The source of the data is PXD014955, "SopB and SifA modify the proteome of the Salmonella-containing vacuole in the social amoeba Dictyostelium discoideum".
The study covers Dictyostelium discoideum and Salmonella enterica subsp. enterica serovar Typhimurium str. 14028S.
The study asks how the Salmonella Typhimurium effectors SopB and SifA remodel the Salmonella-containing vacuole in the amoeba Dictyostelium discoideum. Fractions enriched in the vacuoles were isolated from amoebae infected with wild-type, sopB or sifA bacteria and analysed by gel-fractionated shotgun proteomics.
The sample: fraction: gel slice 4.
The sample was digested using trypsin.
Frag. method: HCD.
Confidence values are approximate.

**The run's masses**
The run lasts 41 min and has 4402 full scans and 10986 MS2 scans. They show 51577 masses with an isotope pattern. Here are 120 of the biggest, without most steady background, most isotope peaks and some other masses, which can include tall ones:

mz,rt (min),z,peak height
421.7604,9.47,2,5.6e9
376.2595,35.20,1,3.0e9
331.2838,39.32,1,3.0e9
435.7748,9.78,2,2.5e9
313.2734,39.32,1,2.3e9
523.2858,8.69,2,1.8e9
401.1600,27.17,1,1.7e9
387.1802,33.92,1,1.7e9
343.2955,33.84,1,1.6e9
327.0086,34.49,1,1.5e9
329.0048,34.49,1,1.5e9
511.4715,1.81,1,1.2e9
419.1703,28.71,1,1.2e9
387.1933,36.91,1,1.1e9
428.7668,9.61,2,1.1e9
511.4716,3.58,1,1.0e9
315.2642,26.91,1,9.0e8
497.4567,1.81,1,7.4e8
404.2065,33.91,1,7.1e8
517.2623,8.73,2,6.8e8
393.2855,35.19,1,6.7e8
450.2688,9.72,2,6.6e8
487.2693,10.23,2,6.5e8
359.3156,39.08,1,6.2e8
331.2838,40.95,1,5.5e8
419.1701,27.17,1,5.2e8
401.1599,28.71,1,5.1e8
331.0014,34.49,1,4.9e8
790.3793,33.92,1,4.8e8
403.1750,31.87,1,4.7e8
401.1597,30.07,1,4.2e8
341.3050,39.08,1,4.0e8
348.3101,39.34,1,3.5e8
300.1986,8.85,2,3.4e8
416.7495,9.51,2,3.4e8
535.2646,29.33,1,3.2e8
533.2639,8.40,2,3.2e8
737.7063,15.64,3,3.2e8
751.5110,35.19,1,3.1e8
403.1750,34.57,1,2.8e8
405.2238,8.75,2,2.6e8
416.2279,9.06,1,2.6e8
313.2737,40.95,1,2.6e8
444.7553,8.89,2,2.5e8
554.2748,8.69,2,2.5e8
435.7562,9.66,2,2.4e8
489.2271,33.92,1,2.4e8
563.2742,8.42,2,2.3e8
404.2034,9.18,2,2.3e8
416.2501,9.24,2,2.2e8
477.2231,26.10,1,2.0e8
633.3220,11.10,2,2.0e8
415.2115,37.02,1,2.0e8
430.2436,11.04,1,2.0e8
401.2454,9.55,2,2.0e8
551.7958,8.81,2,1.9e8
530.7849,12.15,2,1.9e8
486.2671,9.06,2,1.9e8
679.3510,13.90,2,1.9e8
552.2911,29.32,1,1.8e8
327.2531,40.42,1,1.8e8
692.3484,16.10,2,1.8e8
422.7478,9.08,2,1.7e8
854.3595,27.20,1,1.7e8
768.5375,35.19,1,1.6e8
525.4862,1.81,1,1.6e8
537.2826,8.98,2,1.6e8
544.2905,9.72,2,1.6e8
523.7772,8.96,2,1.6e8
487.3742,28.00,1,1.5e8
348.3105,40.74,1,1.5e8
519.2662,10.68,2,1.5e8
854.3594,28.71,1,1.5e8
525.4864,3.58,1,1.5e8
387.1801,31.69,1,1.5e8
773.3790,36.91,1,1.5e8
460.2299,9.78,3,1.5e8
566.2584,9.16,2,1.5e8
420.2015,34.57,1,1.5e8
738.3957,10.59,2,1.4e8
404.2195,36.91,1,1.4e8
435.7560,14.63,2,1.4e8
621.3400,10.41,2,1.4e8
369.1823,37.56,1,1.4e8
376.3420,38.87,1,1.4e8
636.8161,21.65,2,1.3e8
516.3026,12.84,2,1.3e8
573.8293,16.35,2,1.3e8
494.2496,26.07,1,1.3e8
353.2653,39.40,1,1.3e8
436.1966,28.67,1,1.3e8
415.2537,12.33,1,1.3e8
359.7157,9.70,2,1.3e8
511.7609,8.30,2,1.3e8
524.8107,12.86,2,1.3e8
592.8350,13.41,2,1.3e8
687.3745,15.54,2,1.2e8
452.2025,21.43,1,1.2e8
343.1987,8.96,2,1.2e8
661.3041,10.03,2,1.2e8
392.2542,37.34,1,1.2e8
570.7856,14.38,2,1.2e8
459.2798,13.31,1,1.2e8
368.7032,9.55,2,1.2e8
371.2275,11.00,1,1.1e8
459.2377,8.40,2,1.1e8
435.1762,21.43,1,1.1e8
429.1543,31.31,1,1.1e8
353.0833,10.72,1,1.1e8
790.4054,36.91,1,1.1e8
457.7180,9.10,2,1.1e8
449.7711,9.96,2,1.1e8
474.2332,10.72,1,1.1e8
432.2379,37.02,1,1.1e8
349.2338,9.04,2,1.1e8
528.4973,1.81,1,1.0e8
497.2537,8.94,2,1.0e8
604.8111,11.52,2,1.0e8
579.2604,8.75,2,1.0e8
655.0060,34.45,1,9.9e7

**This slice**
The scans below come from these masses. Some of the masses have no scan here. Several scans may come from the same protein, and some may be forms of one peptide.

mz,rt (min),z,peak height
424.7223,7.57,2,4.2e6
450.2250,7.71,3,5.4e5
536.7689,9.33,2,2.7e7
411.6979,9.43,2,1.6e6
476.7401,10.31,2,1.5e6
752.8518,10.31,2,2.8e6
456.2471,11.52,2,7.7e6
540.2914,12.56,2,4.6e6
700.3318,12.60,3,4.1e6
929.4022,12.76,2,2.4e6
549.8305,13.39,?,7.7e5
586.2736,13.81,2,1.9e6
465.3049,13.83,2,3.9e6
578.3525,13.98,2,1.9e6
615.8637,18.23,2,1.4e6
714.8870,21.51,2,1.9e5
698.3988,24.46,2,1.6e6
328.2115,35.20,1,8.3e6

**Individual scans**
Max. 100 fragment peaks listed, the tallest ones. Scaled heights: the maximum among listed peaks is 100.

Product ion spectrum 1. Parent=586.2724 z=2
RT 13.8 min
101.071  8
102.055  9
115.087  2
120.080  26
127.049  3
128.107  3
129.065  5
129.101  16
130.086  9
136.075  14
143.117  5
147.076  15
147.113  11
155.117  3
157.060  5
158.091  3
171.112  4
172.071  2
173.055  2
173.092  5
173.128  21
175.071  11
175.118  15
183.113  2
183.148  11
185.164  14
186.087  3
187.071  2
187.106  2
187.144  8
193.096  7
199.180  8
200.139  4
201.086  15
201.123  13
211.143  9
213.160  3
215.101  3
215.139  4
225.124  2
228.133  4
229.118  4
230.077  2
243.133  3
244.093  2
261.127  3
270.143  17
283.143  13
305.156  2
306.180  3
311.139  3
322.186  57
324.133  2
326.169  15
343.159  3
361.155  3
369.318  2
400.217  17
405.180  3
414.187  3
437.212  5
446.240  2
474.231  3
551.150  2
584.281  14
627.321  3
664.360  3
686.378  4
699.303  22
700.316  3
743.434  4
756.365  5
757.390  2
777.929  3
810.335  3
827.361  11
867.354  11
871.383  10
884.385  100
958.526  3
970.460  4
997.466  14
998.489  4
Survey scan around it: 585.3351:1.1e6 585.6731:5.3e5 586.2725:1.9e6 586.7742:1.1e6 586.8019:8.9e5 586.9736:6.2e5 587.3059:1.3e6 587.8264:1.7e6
Identified fragments: y1+ +R = 175.118, y2+ +F = 322.186, y3+ +D = 437.212, y4+ +F = 584.281, y5+ +D = 699.303, y6+ +Q = 827.361, y6++ = 414.187, y7+ +G = 884.385, y8+ +I = 997.466, b2+ +SS = 175.071, y1-NH3+ = 158.091, y2-NH3+ = 305.156, y6-NH3+ = 810.335, y6-H2O++ = 405.180, y7-NH3+ = 867.354, b2-H2O+ = 157.060, b3-H2O+ = 270.143, a2+ = 147.076, IG-CO internal = 143.117, IG internal = 171.112, SI-CO internal = 173.128, SI-H2O internal = 183.113, GQ internal = 186.087, SI internal = 201.123, QD internal = 244.093, immonium Q = 101.071, immonium F = 120.080
Top hit: SSIGQDFDFR [very strong]
Protein: U3 small nucleolar RNA-associated protein 6 homolog (utp6, Q54WN5)

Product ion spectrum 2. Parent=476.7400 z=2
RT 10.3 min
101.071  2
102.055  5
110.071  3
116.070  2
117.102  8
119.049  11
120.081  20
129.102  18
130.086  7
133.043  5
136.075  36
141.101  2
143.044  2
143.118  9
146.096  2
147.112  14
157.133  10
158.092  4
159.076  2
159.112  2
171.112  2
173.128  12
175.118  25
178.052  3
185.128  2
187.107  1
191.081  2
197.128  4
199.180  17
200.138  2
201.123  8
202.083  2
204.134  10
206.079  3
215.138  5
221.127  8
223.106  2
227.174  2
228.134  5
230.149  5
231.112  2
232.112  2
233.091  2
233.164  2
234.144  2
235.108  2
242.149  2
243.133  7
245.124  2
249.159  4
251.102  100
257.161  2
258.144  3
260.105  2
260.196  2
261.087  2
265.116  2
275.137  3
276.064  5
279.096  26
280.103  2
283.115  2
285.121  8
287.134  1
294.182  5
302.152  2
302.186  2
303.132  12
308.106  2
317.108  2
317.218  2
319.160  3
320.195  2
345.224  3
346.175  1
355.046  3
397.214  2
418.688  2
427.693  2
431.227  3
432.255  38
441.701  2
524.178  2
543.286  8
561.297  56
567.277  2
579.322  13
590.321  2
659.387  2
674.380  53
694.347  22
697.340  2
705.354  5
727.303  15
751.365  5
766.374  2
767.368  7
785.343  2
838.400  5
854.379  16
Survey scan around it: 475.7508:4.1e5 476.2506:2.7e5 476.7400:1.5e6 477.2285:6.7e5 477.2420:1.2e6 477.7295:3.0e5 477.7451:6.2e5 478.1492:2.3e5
Identified fragments: y1+ +R = 175.118, y3+ +AV = 345.224, y4+ +S = 432.255, y5+ +E = 561.297, y6+ +L = 674.380, b2+ +DY = 279.096, y1-NH3+ = 158.092, y2-NH3+ = 257.161, y5-H2O+ = 543.286, b2-H2O+ = 261.087, a2+ = 251.102, AV-CO internal = 143.118, SA internal = 159.076, AV internal = 171.112, LE-CO internal = 215.138, LE internal = 243.133, SAV internal = 258.144, immonium E = 102.055, immonium Y = 136.075
Top hit: DYLESAVR [very strong]
Protein: Putative ATP-dependent RNA helicase DHX15 (dhx15, Q54NJ4)

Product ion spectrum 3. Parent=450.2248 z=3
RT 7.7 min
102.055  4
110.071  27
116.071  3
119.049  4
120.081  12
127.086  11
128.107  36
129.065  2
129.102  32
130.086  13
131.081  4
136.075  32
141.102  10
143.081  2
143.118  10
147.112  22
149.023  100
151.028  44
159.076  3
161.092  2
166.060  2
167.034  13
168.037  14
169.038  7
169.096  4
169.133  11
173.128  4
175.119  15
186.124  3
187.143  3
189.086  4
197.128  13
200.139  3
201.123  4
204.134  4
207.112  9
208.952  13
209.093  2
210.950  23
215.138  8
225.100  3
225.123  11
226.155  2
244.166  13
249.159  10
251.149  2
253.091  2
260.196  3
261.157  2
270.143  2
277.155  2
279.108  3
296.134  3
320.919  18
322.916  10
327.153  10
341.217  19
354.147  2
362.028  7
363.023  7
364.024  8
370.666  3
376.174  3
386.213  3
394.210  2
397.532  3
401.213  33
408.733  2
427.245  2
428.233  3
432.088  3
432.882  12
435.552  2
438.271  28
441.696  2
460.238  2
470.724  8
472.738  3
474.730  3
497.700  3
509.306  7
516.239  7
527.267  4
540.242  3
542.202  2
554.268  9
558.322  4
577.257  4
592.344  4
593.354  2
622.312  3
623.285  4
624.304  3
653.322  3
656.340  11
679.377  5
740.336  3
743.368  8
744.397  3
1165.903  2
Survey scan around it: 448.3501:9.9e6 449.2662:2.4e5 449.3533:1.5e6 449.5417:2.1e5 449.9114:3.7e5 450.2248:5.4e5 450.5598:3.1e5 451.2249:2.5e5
Identified fragments: y1+ +R = 175.119, y3+ +PE = 401.213, y4+ +D = 516.239, y5++ +H = 327.153, y6+ +S = 740.336, y6++ = 370.666, y8++ +SL = 470.724, y9++ +L = 527.267, y10++ +H[Carbamidomethyl] = 624.304, b2+ +TH[Carbamidomethyl] = 296.134, b8++ = 474.730, immonium E = 102.055, immonium H = 110.071
Top hit: TH[Carbamidomethyl]LSLSHDPER [very weak] or [Carbamidomethyl]-THLSLSHDPER [very weak]
Protein: formate--tetrahydrofolate ligase (fthS, Q54G53), if the peptide is right

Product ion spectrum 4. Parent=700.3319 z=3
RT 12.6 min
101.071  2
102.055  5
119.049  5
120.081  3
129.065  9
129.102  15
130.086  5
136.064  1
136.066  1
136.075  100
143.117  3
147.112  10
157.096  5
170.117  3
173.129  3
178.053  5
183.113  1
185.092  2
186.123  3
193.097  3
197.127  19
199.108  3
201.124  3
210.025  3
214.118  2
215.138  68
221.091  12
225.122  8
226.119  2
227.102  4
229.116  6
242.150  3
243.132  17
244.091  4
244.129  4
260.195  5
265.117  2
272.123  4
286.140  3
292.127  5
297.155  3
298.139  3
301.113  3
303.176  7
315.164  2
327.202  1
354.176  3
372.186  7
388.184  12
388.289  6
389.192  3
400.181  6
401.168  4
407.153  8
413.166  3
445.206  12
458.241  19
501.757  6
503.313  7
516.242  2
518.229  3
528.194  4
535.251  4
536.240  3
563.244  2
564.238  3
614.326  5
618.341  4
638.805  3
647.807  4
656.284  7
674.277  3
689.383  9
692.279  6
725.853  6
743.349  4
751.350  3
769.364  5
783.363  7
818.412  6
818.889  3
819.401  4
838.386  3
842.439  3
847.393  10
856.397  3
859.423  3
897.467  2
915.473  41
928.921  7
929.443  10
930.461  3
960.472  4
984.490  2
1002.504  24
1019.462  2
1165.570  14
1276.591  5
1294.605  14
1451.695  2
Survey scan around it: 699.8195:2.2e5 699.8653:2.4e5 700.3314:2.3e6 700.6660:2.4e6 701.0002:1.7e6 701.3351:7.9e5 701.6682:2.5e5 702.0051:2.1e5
Identified fragments: y1+ +K = 147.112, y2+ +I = 260.195, y3+ +K = 388.289, y4+ +D = 503.313, y5+ +D = 618.341, y6+ +A = 689.383, y7+ +E = 818.412, y8+ +P = 915.473, y8++ = 458.241, y9+ +S = 1002.504, y9++ = 501.757, y10+ +Y = 1165.570, y11+ +E = 1294.605, y11++ = 647.807, y13++ +GV = 725.853, y14++ +D = 783.363, y15++ +A = 818.889, y16++ +G = 847.393, y17++ +Y = 928.921, b2+ +EI = 243.132, y1-H2O+ = 129.102, y1-NH3+ = 130.086, y8-H2O+ = 897.467, y9-H2O+ = 984.490, y11-H2O+ = 1276.591, y11-H2O++ = 638.805, y16-H2O++ = 838.386, b2-H2O+ = 225.122, b3-H2O+ = 388.184, b4-H2O+ = 445.206, b5-H2O+ = 516.242, a1+ = 102.055, a2+ = 215.138, GA-CO internal = 101.071, GA internal = 129.065, GV internal = 157.096, SP internal = 185.092, YG-CO internal = 193.097, PE-CO internal = 199.108, VE-CO internal = 201.124, YG internal = 221.091, PE internal = 227.102, VE internal = 229.116, GAD internal = 244.091, DK internal = 244.129, DGV internal = 272.123, GVE internal = 286.140, YGA internal = 292.127, PEA internal = 298.139, GADG internal = 301.113, YGAD internal = 407.153, PEAD internal = 413.166, PEADD internal = 528.194, PEADDK internal = 656.284, immonium Y = 136.075
Top hit: EIYGADGVEYSPEADDKIK [very strong]
Protein: formate--tetrahydrofolate ligase (fthS, Q54G53)

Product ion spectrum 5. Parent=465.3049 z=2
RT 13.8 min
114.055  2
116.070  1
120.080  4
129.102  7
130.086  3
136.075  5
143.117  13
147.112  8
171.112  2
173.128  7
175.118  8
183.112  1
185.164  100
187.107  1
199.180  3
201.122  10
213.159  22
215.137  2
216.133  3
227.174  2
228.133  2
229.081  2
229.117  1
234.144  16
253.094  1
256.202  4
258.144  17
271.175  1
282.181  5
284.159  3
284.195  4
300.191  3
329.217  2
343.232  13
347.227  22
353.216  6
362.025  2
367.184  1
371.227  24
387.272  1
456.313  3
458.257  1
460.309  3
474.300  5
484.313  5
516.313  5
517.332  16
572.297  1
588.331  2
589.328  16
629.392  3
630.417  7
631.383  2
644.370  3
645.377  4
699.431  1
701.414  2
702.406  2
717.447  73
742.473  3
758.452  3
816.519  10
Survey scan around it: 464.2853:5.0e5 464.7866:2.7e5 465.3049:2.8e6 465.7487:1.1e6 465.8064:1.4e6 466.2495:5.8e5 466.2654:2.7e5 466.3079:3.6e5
Identified fragments: y1+ +K = 147.112, y2+ +S = 234.144, y3+ +I = 347.227, y4+ +I = 460.309, y5+ +G = 517.332, y6+ +L = 630.417, y7+ +S = 717.447, y8+ +V = 816.519, b2+ +LV = 213.159, b3+ +S = 300.191, y1-H2O+ = 129.102, y1-NH3+ = 130.086, y2-H2O+ = 216.133, y3-H2O+ = 329.217, y7-H2O+ = 699.431, b3-H2O+ = 282.181, a2+ = 185.164, LG-CO internal = 143.117, LG internal = 171.112, SL-CO internal = 173.128, SL-H2O internal = 183.112, VS internal = 187.107, II-CO internal = 199.180, SL internal = 201.122, II internal = 227.174, SLG internal = 258.144, LGI internal = 284.195, SLGI internal = 371.227
Top hit: LVSLGIISK [very strong]
Protein: U3 small nucleolar RNA-associated protein 6 homolog (utp6, Q54WN5)

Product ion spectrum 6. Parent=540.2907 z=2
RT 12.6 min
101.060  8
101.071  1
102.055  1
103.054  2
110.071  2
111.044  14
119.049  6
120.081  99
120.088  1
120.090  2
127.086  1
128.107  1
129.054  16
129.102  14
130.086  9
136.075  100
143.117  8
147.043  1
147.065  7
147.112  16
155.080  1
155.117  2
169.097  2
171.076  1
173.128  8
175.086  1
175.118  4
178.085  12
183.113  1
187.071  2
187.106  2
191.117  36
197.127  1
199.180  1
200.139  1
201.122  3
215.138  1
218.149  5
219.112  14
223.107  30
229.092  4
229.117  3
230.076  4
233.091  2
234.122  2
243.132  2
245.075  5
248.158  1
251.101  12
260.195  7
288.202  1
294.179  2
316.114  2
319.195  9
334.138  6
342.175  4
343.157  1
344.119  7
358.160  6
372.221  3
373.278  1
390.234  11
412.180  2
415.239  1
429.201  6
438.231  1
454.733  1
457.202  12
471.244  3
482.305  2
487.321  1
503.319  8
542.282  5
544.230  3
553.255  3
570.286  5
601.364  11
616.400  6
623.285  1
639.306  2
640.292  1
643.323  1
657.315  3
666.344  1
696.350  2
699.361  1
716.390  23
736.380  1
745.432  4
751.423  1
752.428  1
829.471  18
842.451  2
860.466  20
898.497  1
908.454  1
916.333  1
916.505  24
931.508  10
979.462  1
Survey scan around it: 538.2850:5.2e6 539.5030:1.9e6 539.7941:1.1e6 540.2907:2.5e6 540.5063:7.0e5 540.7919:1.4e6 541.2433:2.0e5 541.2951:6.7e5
Identified fragments: y1+ +K = 147.112, y2+ +L = 260.195, y3+ +I = 373.278, y4+ +N = 487.321, y5+ +N = 601.364, y6+ +D = 716.390, y7+ +I = 829.471, y7++ = 415.239, y8+ +S = 916.505, b2+ +YS = 251.101, y1-H2O+ = 129.102, y1-NH3+ = 130.086, y6-NH3+ = 699.361, y8-H2O+ = 898.497, b2-H2O+ = 233.091, a2+ = 223.107, NNI internal = 342.175, IDN internal = 343.157, DNN internal = 344.119, IDNN internal = 457.202, immonium Y = 136.075
Top hit: YSIDNNILK [very strong]
Protein: U3 small nucleolar RNA-associated protein 6 homolog (utp6, Q54WN5)

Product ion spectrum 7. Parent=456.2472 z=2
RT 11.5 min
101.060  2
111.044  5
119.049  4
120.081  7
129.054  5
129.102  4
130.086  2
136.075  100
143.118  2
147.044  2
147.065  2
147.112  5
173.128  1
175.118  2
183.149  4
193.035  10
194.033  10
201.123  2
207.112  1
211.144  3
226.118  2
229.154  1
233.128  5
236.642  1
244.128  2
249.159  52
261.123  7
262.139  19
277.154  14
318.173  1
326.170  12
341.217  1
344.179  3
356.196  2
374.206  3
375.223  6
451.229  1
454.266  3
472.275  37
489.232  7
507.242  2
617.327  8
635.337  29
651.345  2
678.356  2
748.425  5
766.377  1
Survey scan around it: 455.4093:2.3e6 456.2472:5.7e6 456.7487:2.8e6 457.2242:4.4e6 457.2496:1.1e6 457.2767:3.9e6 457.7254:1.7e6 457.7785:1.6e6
Identified fragments: y1+ +K = 147.112, y2+ +D = 262.139, y3+ +L = 375.223, y4+ +P = 472.275, y4++ = 236.642, y5+ +Y = 635.337, y5++ = 318.173, y6+ +L = 748.425, b2+ +YL = 277.154, y1-H2O+ = 129.102, y1-NH3+ = 130.086, y2-H2O+ = 244.128, y4-H2O+ = 454.266, y5-H2O+ = 617.327, a2+ = 249.159, PL-CO internal = 183.149, PL internal = 211.144, YP-CO internal = 233.128, YP internal = 261.123, PLD internal = 326.170, LYP internal = 374.206, YPLD internal = 489.232, immonium Y = 136.075
Top hit: YLYPLDK [strong]
Protein: formate--tetrahydrofolate ligase (fthS, Q54G53)

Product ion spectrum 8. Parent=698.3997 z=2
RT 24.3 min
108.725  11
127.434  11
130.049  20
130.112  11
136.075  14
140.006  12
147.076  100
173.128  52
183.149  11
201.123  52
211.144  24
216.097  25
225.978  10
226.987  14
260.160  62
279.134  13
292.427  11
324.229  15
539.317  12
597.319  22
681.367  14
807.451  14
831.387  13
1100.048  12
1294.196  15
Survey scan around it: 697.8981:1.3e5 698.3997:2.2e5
Identified fragments: y1+ +Q = 147.076, y2+ +L = 260.160, b2+ +SL = 201.123, b6+ = 597.319, b8+ +PL = 807.451, y1-NH3+ = 130.049, a2+ = 173.128, PL-CO internal = 183.149, PL internal = 211.144, SQ internal = 216.097, PLLSQ internal = 539.317
Top hit: SLADPLPLLSQLQ as its M+1 isotope [strong]
Protein: U3 small nucleolar RNA-associated protein 6 homolog (utp6, Q54WN5)

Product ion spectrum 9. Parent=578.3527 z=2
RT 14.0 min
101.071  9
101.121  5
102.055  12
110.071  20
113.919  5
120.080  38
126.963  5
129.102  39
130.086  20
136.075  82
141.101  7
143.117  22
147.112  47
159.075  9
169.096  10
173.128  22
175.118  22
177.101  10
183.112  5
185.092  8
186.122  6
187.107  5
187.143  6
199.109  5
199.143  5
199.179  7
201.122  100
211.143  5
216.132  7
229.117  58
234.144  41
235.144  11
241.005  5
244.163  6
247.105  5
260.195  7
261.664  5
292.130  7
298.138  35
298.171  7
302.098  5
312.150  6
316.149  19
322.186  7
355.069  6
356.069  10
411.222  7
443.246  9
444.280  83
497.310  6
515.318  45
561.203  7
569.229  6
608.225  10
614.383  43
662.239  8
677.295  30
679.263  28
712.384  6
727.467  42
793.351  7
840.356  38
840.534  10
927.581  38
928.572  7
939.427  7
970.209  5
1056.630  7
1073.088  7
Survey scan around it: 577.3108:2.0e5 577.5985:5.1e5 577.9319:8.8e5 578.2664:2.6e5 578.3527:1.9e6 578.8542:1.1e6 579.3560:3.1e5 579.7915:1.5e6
Identified fragments: y1+ +K = 147.112, y2+ +S = 234.144, y4+ +PI = 444.280, y5+ +A = 515.318, y6+ +V = 614.383, y7+ +L = 727.467, y9+ +SL = 927.581, y10+ +E = 1056.630, b2+ +VE = 229.117, b3+ +S = 316.149, y1-H2O+ = 129.102, y1-NH3+ = 130.086, y2-H2O+ = 216.132, y5-H2O+ = 497.310, b3-H2O+ = 298.138, b4-H2O+ = 411.222, a2+ = 201.122, AP-CO internal = 141.101, AP internal = 169.096, PI internal = 211.143, ESLL internal = 443.246, immonium E = 102.055
Top hit: VESLLVAPISK [very strong]
Protein: Putative ATP-dependent RNA helicase DHX15 (dhx15, Q54NJ4)

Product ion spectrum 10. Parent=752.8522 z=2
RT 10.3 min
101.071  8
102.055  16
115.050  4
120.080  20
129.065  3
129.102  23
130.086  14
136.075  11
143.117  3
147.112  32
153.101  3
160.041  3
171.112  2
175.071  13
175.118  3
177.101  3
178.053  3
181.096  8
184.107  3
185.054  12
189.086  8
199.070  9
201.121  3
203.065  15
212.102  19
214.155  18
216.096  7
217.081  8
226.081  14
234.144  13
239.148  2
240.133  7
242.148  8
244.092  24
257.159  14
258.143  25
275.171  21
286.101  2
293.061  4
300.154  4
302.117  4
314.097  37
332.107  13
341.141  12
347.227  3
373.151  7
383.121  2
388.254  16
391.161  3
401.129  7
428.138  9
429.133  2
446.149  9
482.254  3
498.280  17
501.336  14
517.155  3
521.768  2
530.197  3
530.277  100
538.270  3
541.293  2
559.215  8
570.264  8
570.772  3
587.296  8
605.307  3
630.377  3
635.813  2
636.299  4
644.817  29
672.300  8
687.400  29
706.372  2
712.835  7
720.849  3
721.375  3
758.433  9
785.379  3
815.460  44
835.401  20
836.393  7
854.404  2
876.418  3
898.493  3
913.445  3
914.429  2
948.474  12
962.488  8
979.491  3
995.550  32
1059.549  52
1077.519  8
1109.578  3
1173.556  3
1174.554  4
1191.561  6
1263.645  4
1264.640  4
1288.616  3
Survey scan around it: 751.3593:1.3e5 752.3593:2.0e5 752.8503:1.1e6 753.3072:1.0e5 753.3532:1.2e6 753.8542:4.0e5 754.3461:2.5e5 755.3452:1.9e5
Identified fragments: y1+ +K = 147.112, y2+ +Q = 275.171, y3+ +L = 388.254, y4+ +L = 501.336, y5+ +E = 630.377, y6+ +G = 687.400, y7+ +A = 758.433, y8+ +G = 815.460, y9+ +M[Oxidation] = 962.488, y10+ +P = 1059.549, y10++ = 530.277, y11++ +N = 587.296, b2+ +DS = 203.065, b3+ +E = 332.107, b4+ +N = 446.149, y1-H2O+ = 129.102, y1-NH3+ = 130.086, y2-H2O+ = 257.159, y2-NH3+ = 258.143, y9-CH4SO+ = 898.493, y10-CH4SO+ = 995.550, y10-CH4SO++ = 498.280, y10-NH3++ = 521.768, b2-H2O+ = 185.054, b3-H2O+ = 314.097, b4-H2O+ = 428.138, a2+ = 175.071, p-CH4SO++ = 720.849, GA internal = 129.065, NP-CO internal = 184.107, SE-CO internal = 189.086, SE-H2O internal = 199.070, NP internal = 212.102, LQ-CO internal = 214.155, EN-CO internal = 216.096, SE internal = 217.081, EN-H2O internal = 226.081, LQ internal = 242.148, EN internal = 244.092, GEL internal = 300.154, PM[Oxidation]G internal = 302.117, ENP internal = 341.141, PM[Oxidation]GA internal = 373.151, PM[Oxidation]GAGE internal = 559.215, immonium Q = 101.071, immonium E = 102.055
Top hit: DSENPM[Oxidation]GAGELLQK [very strong]
Protein: U3 small nucleolar RNA-associated protein 6 homolog (utp6, Q54WN5)

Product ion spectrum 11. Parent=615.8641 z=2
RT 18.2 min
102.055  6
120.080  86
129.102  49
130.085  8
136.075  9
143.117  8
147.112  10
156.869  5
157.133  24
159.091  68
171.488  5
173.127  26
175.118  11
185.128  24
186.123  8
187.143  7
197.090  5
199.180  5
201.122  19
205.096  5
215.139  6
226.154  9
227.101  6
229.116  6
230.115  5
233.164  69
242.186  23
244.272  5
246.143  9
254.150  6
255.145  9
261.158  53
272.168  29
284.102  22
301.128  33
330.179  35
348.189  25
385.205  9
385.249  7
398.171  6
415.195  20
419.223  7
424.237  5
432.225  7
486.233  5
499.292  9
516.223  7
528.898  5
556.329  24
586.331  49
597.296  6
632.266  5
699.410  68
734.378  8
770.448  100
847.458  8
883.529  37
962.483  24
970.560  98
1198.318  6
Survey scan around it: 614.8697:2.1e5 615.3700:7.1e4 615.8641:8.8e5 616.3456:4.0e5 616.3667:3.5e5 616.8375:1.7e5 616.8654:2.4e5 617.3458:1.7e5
Identified fragments: y1+ +R = 175.118, y2+ +P = 272.168, y3+ +L = 385.249, y4+ +N = 499.292, y5+ +S = 586.331, y6+ +L = 699.410, y7+ +A = 770.448, y8+ +I = 883.529, y9+ +S = 970.560, b2+ +LF = 261.158, b3+ +S = 348.189, y2-NH3+ = 255.145, b3-H2O+ = 330.179, a2+ = 233.164, IA-CO internal = 157.133, SI-CO internal = 173.127, IA internal = 185.128, SI internal = 201.122, FSIA internal = 419.223, immonium F = 120.080
Top hit: LFSIALSNLPR [very strong]
Protein: U3 small nucleolar RNA-associated protein 6 homolog (utp6, Q54WN5)

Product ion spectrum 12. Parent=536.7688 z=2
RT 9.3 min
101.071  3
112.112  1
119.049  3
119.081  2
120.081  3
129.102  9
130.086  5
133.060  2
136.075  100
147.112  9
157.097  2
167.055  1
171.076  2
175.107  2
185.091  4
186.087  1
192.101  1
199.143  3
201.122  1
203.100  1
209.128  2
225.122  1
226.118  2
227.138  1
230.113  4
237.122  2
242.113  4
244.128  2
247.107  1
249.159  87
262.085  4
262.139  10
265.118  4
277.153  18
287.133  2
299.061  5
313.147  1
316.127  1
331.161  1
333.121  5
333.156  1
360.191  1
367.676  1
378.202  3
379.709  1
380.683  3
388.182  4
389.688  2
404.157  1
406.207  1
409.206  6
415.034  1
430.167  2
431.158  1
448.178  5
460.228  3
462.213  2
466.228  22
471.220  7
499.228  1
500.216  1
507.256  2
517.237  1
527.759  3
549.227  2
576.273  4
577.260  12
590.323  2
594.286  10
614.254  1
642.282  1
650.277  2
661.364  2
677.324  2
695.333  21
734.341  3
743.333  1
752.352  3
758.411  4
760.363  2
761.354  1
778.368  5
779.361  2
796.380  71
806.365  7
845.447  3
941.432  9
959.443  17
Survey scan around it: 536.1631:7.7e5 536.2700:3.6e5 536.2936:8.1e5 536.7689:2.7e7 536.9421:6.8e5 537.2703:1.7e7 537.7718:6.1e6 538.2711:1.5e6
Identified fragments: y1+ +K = 147.112, y2+ +D = 262.139, y3+ +F = 409.206, y4+ +G = 466.228, y5+ +Q = 594.286, y6+ +T = 695.333, y7+ +T = 796.380, y8+ +Y = 959.443, b2+ +LY = 277.153, b3+ +T = 378.202, y1-H2O+ = 129.102, y1-NH3+ = 130.086, y2-H2O+ = 244.128, y5-H2O+ = 576.273, y5-NH3+ = 577.260, y6-H2O+ = 677.324, y7-H2O+ = 778.368, y7-NH3+ = 779.361, y7-H2O++ = 389.688, y8-H2O+ = 941.432, y8-H2O++ = 471.220, b3-H2O+ = 360.191, a2+ = 249.159, p-H2O++ = 527.759, QG internal = 186.087, TQ internal = 230.113, YT-CO internal = 237.122, YT-H2O internal = 247.107, YT internal = 265.118, TQG internal = 287.133, TTQ-H2O internal = 313.147, TTQ internal = 331.161, QGF internal = 333.156, TTQG internal = 388.182, QGFD internal = 448.178, immonium Q = 101.071, immonium F = 120.081, immonium Y = 136.075
Top hit: LYTTQGFDK [very strong]
Protein: formate--tetrahydrofolate ligase (fthS, Q54G53)

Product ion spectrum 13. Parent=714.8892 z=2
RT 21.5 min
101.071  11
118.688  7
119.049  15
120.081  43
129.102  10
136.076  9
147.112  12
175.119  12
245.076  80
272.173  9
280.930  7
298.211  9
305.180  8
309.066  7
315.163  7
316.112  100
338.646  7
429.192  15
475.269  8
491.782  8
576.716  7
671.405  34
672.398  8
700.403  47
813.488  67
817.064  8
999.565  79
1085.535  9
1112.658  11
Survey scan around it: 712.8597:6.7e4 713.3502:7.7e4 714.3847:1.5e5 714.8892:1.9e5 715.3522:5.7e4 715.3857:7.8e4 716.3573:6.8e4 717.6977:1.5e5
Identified fragments: y1+ +R = 175.119, y6+ = 700.403, y7+ +I = 813.488, y8+ +W = 999.565, y9+ +L = 1112.658, b2+ +DE = 245.076, b3+ +A = 316.112, b4+ +L = 429.192, y8-NH3++ = 491.782
Top hit: DEALWINALNIR as its M+1 isotope [very strong]
Protein: U3 small nucleolar RNA-associated protein 6 homolog (utp6, Q54WN5)

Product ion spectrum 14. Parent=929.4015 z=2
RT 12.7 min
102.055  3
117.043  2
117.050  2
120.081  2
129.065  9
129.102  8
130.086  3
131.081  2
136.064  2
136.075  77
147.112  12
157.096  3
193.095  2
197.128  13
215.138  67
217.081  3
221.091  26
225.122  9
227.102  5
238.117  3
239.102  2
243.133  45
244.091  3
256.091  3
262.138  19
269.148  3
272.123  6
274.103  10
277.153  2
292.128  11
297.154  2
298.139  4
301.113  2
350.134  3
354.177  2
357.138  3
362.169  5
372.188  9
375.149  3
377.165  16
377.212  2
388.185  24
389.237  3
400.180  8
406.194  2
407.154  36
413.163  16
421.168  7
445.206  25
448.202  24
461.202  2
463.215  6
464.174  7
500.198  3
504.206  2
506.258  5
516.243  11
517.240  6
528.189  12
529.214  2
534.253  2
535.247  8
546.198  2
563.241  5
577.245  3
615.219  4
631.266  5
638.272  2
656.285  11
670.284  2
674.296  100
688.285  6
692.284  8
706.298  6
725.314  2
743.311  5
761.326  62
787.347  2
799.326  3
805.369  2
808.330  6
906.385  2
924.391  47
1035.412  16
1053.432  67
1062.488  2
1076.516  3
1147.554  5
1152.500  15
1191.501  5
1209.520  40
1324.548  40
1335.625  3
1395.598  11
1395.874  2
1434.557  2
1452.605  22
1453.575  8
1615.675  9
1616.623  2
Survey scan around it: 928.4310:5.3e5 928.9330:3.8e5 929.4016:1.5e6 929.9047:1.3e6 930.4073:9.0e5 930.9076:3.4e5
Relative to scan 4, this peptide measures about 241.19 Da lighter. Recurring here: scan 4's b2+ and y1+. Moved by the same mass: scan 4's y5+ to 377.165 (y3+ here), y6+ to 448.202 (y4+ here), y8+ to 674.296 (y6+ here), y9+ to 761.326 (y7+ here), y10+ to 924.391 (y8+ here).
Identified fragments: y1+ +K = 147.112, y2+ +D = 262.138, y3+ +D = 377.165, y4+ +A = 448.202, y5+ +E = 577.245, y6+ +P = 674.296, y7+ +S = 761.326, y8+ +Y = 924.391, y9+ +E = 1053.432, y10+ +V = 1152.500, y11+ +G = 1209.520, y12+ +D = 1324.548, y14+ +GA = 1452.605, y15+ +Y = 1615.675, y15++ = 808.330, b2+ +EI = 243.133, b3+ +Y = 406.194, b4+ +G = 463.215, b5+ +A = 534.253, b7+ +DG = 706.298, b8+ +V = 805.369, y1-H2O+ = 129.102, y1-NH3+ = 130.086, y6-H2O+ = 656.285, y7-H2O+ = 743.311, y8-H2O+ = 906.385, y9-H2O+ = 1035.412, y11-H2O+ = 1191.501, y15-H2O++ = 799.326, b2-H2O+ = 225.122, b3-H2O+ = 388.185, b4-H2O+ = 445.206, b5-H2O+ = 516.243, b6-H2O+ = 631.266, b7-H2O+ = 688.285, a1+ = 102.055, a2+ = 215.138, a5+ = 506.258, GA internal = 129.065, GV internal = 157.096, YG-CO internal = 193.095, YG internal = 221.091, PE internal = 227.102, GAD internal = 244.091, DGV internal = 272.123, IY internal = 277.153, YGA internal = 292.128, PEA internal = 298.139, GADG internal = 301.113, YGAD internal = 407.154, PEAD internal = 413.163, PEADD internal = 528.189, immonium Y = 136.075
Top hit: EIYGADGVEYSPEADDK [very strong]
Protein: formate--tetrahydrofolate ligase (fthS, Q54G53)

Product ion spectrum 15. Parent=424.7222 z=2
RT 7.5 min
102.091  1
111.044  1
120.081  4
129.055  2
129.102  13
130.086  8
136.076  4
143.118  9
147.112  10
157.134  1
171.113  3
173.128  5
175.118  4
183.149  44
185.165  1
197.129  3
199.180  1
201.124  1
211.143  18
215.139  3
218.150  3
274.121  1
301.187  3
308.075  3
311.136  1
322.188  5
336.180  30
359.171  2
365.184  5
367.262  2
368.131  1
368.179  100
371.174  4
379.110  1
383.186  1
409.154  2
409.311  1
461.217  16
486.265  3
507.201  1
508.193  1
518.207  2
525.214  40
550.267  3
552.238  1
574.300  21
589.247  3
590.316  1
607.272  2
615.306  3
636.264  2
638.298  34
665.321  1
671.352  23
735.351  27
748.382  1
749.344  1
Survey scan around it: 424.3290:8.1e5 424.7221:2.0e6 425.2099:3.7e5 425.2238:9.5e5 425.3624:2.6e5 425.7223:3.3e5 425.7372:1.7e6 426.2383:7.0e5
Identified fragments: y1+ +K = 147.112, y2+ +A = 218.150, y3+ +M[Oxidation] = 365.184, y4+ +C[Carbamidomethyl] = 525.214, y5+ +I = 638.298, y6+ +P = 735.351, y6++ = 368.179, b2+ +LP = 211.143, y1-H2O+ = 129.102, y1-NH3+ = 130.086, y2-NH3+ = 201.124, y3-CH4SO+ = 301.187, y4-CH4SO+ = 461.217, y4-H2O+ = 507.201, y4-NH3+ = 508.193, y5-CH4SO+ = 574.300, y5-NH3++ = 311.136, y6-CH4SO+ = 671.352, y6-CH4SO++ = 336.180, a2+ = 183.149, IC[Carbamidomethyl] internal = 274.121, C[Carbamidomethyl]M[Oxidation] internal = 308.075, PIC[Carbamidomethyl] internal = 371.174, C[Carbamidomethyl]M[Oxidation]A internal = 379.110, PIC[Carbamidomethyl]M[Oxidation] internal = 518.207, PIC[Carbamidomethyl]M[Oxidation]A internal = 589.247
Top hit: LPIC[Carbamidomethyl]M[Oxidation]AK [very strong]
Protein: formate--tetrahydrofolate ligase (fthS, Q54G53)

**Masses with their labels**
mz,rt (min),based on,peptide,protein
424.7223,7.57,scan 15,LPIC[Carbamidomethyl]M[Oxidation]AK,fthS
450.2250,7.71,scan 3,TH[Carbamidomethyl]LSLSHDPER (only a guess),"fthS, if the peptide is right"
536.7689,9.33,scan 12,LYTTQGFDK,fthS
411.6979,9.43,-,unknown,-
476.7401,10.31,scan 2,DYLESAVR,dhx15
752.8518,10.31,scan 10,DSENPM[Oxidation]GAGELLQK,utp6
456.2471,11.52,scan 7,YLYPLDK,fthS
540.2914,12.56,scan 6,YSIDNNILK,utp6
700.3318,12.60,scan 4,EIYGADGVEYSPEADDKIK,fthS
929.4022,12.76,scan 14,EIYGADGVEYSPEADDK,fthS
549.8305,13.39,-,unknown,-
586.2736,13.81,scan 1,SSIGQDFDFR,utp6
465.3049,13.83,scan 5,LVSLGIISK,utp6
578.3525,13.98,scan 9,VESLLVAPISK,dhx15
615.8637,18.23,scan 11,LFSIALSNLPR,utp6
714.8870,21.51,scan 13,DEALWINALNIR as its M+1 isotope,utp6
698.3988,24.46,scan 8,SLADPLPLLSQLQ as its M+1 isotope,utp6
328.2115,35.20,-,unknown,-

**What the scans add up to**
- Scans 1, 5, 6, 8, 10, 11 and 13: 7 peptides of U3 small nucleolar RNA-associated protein 6 homolog (utp6, Q54WN5). These scans cover residues 18-26, 103-114, 126-136, 261-270, 286-299, 391-399 and 597-609 of its 609 residues.
- Scans 2 and 9: 2 peptides of Putative ATP-dependent RNA helicase DHX15 (dhx15, Q54NJ4). These scans cover residues 268-275 and 380-390 of its 727 residues.
- Scans 4, 7, 12, 14 and 15: 5 peptides of formate--tetrahydrofolate ligase (fthS, Q54G53). These scans cover residues 517-523 and 535-569 of its 638 residues. Scan 3 may belong here too.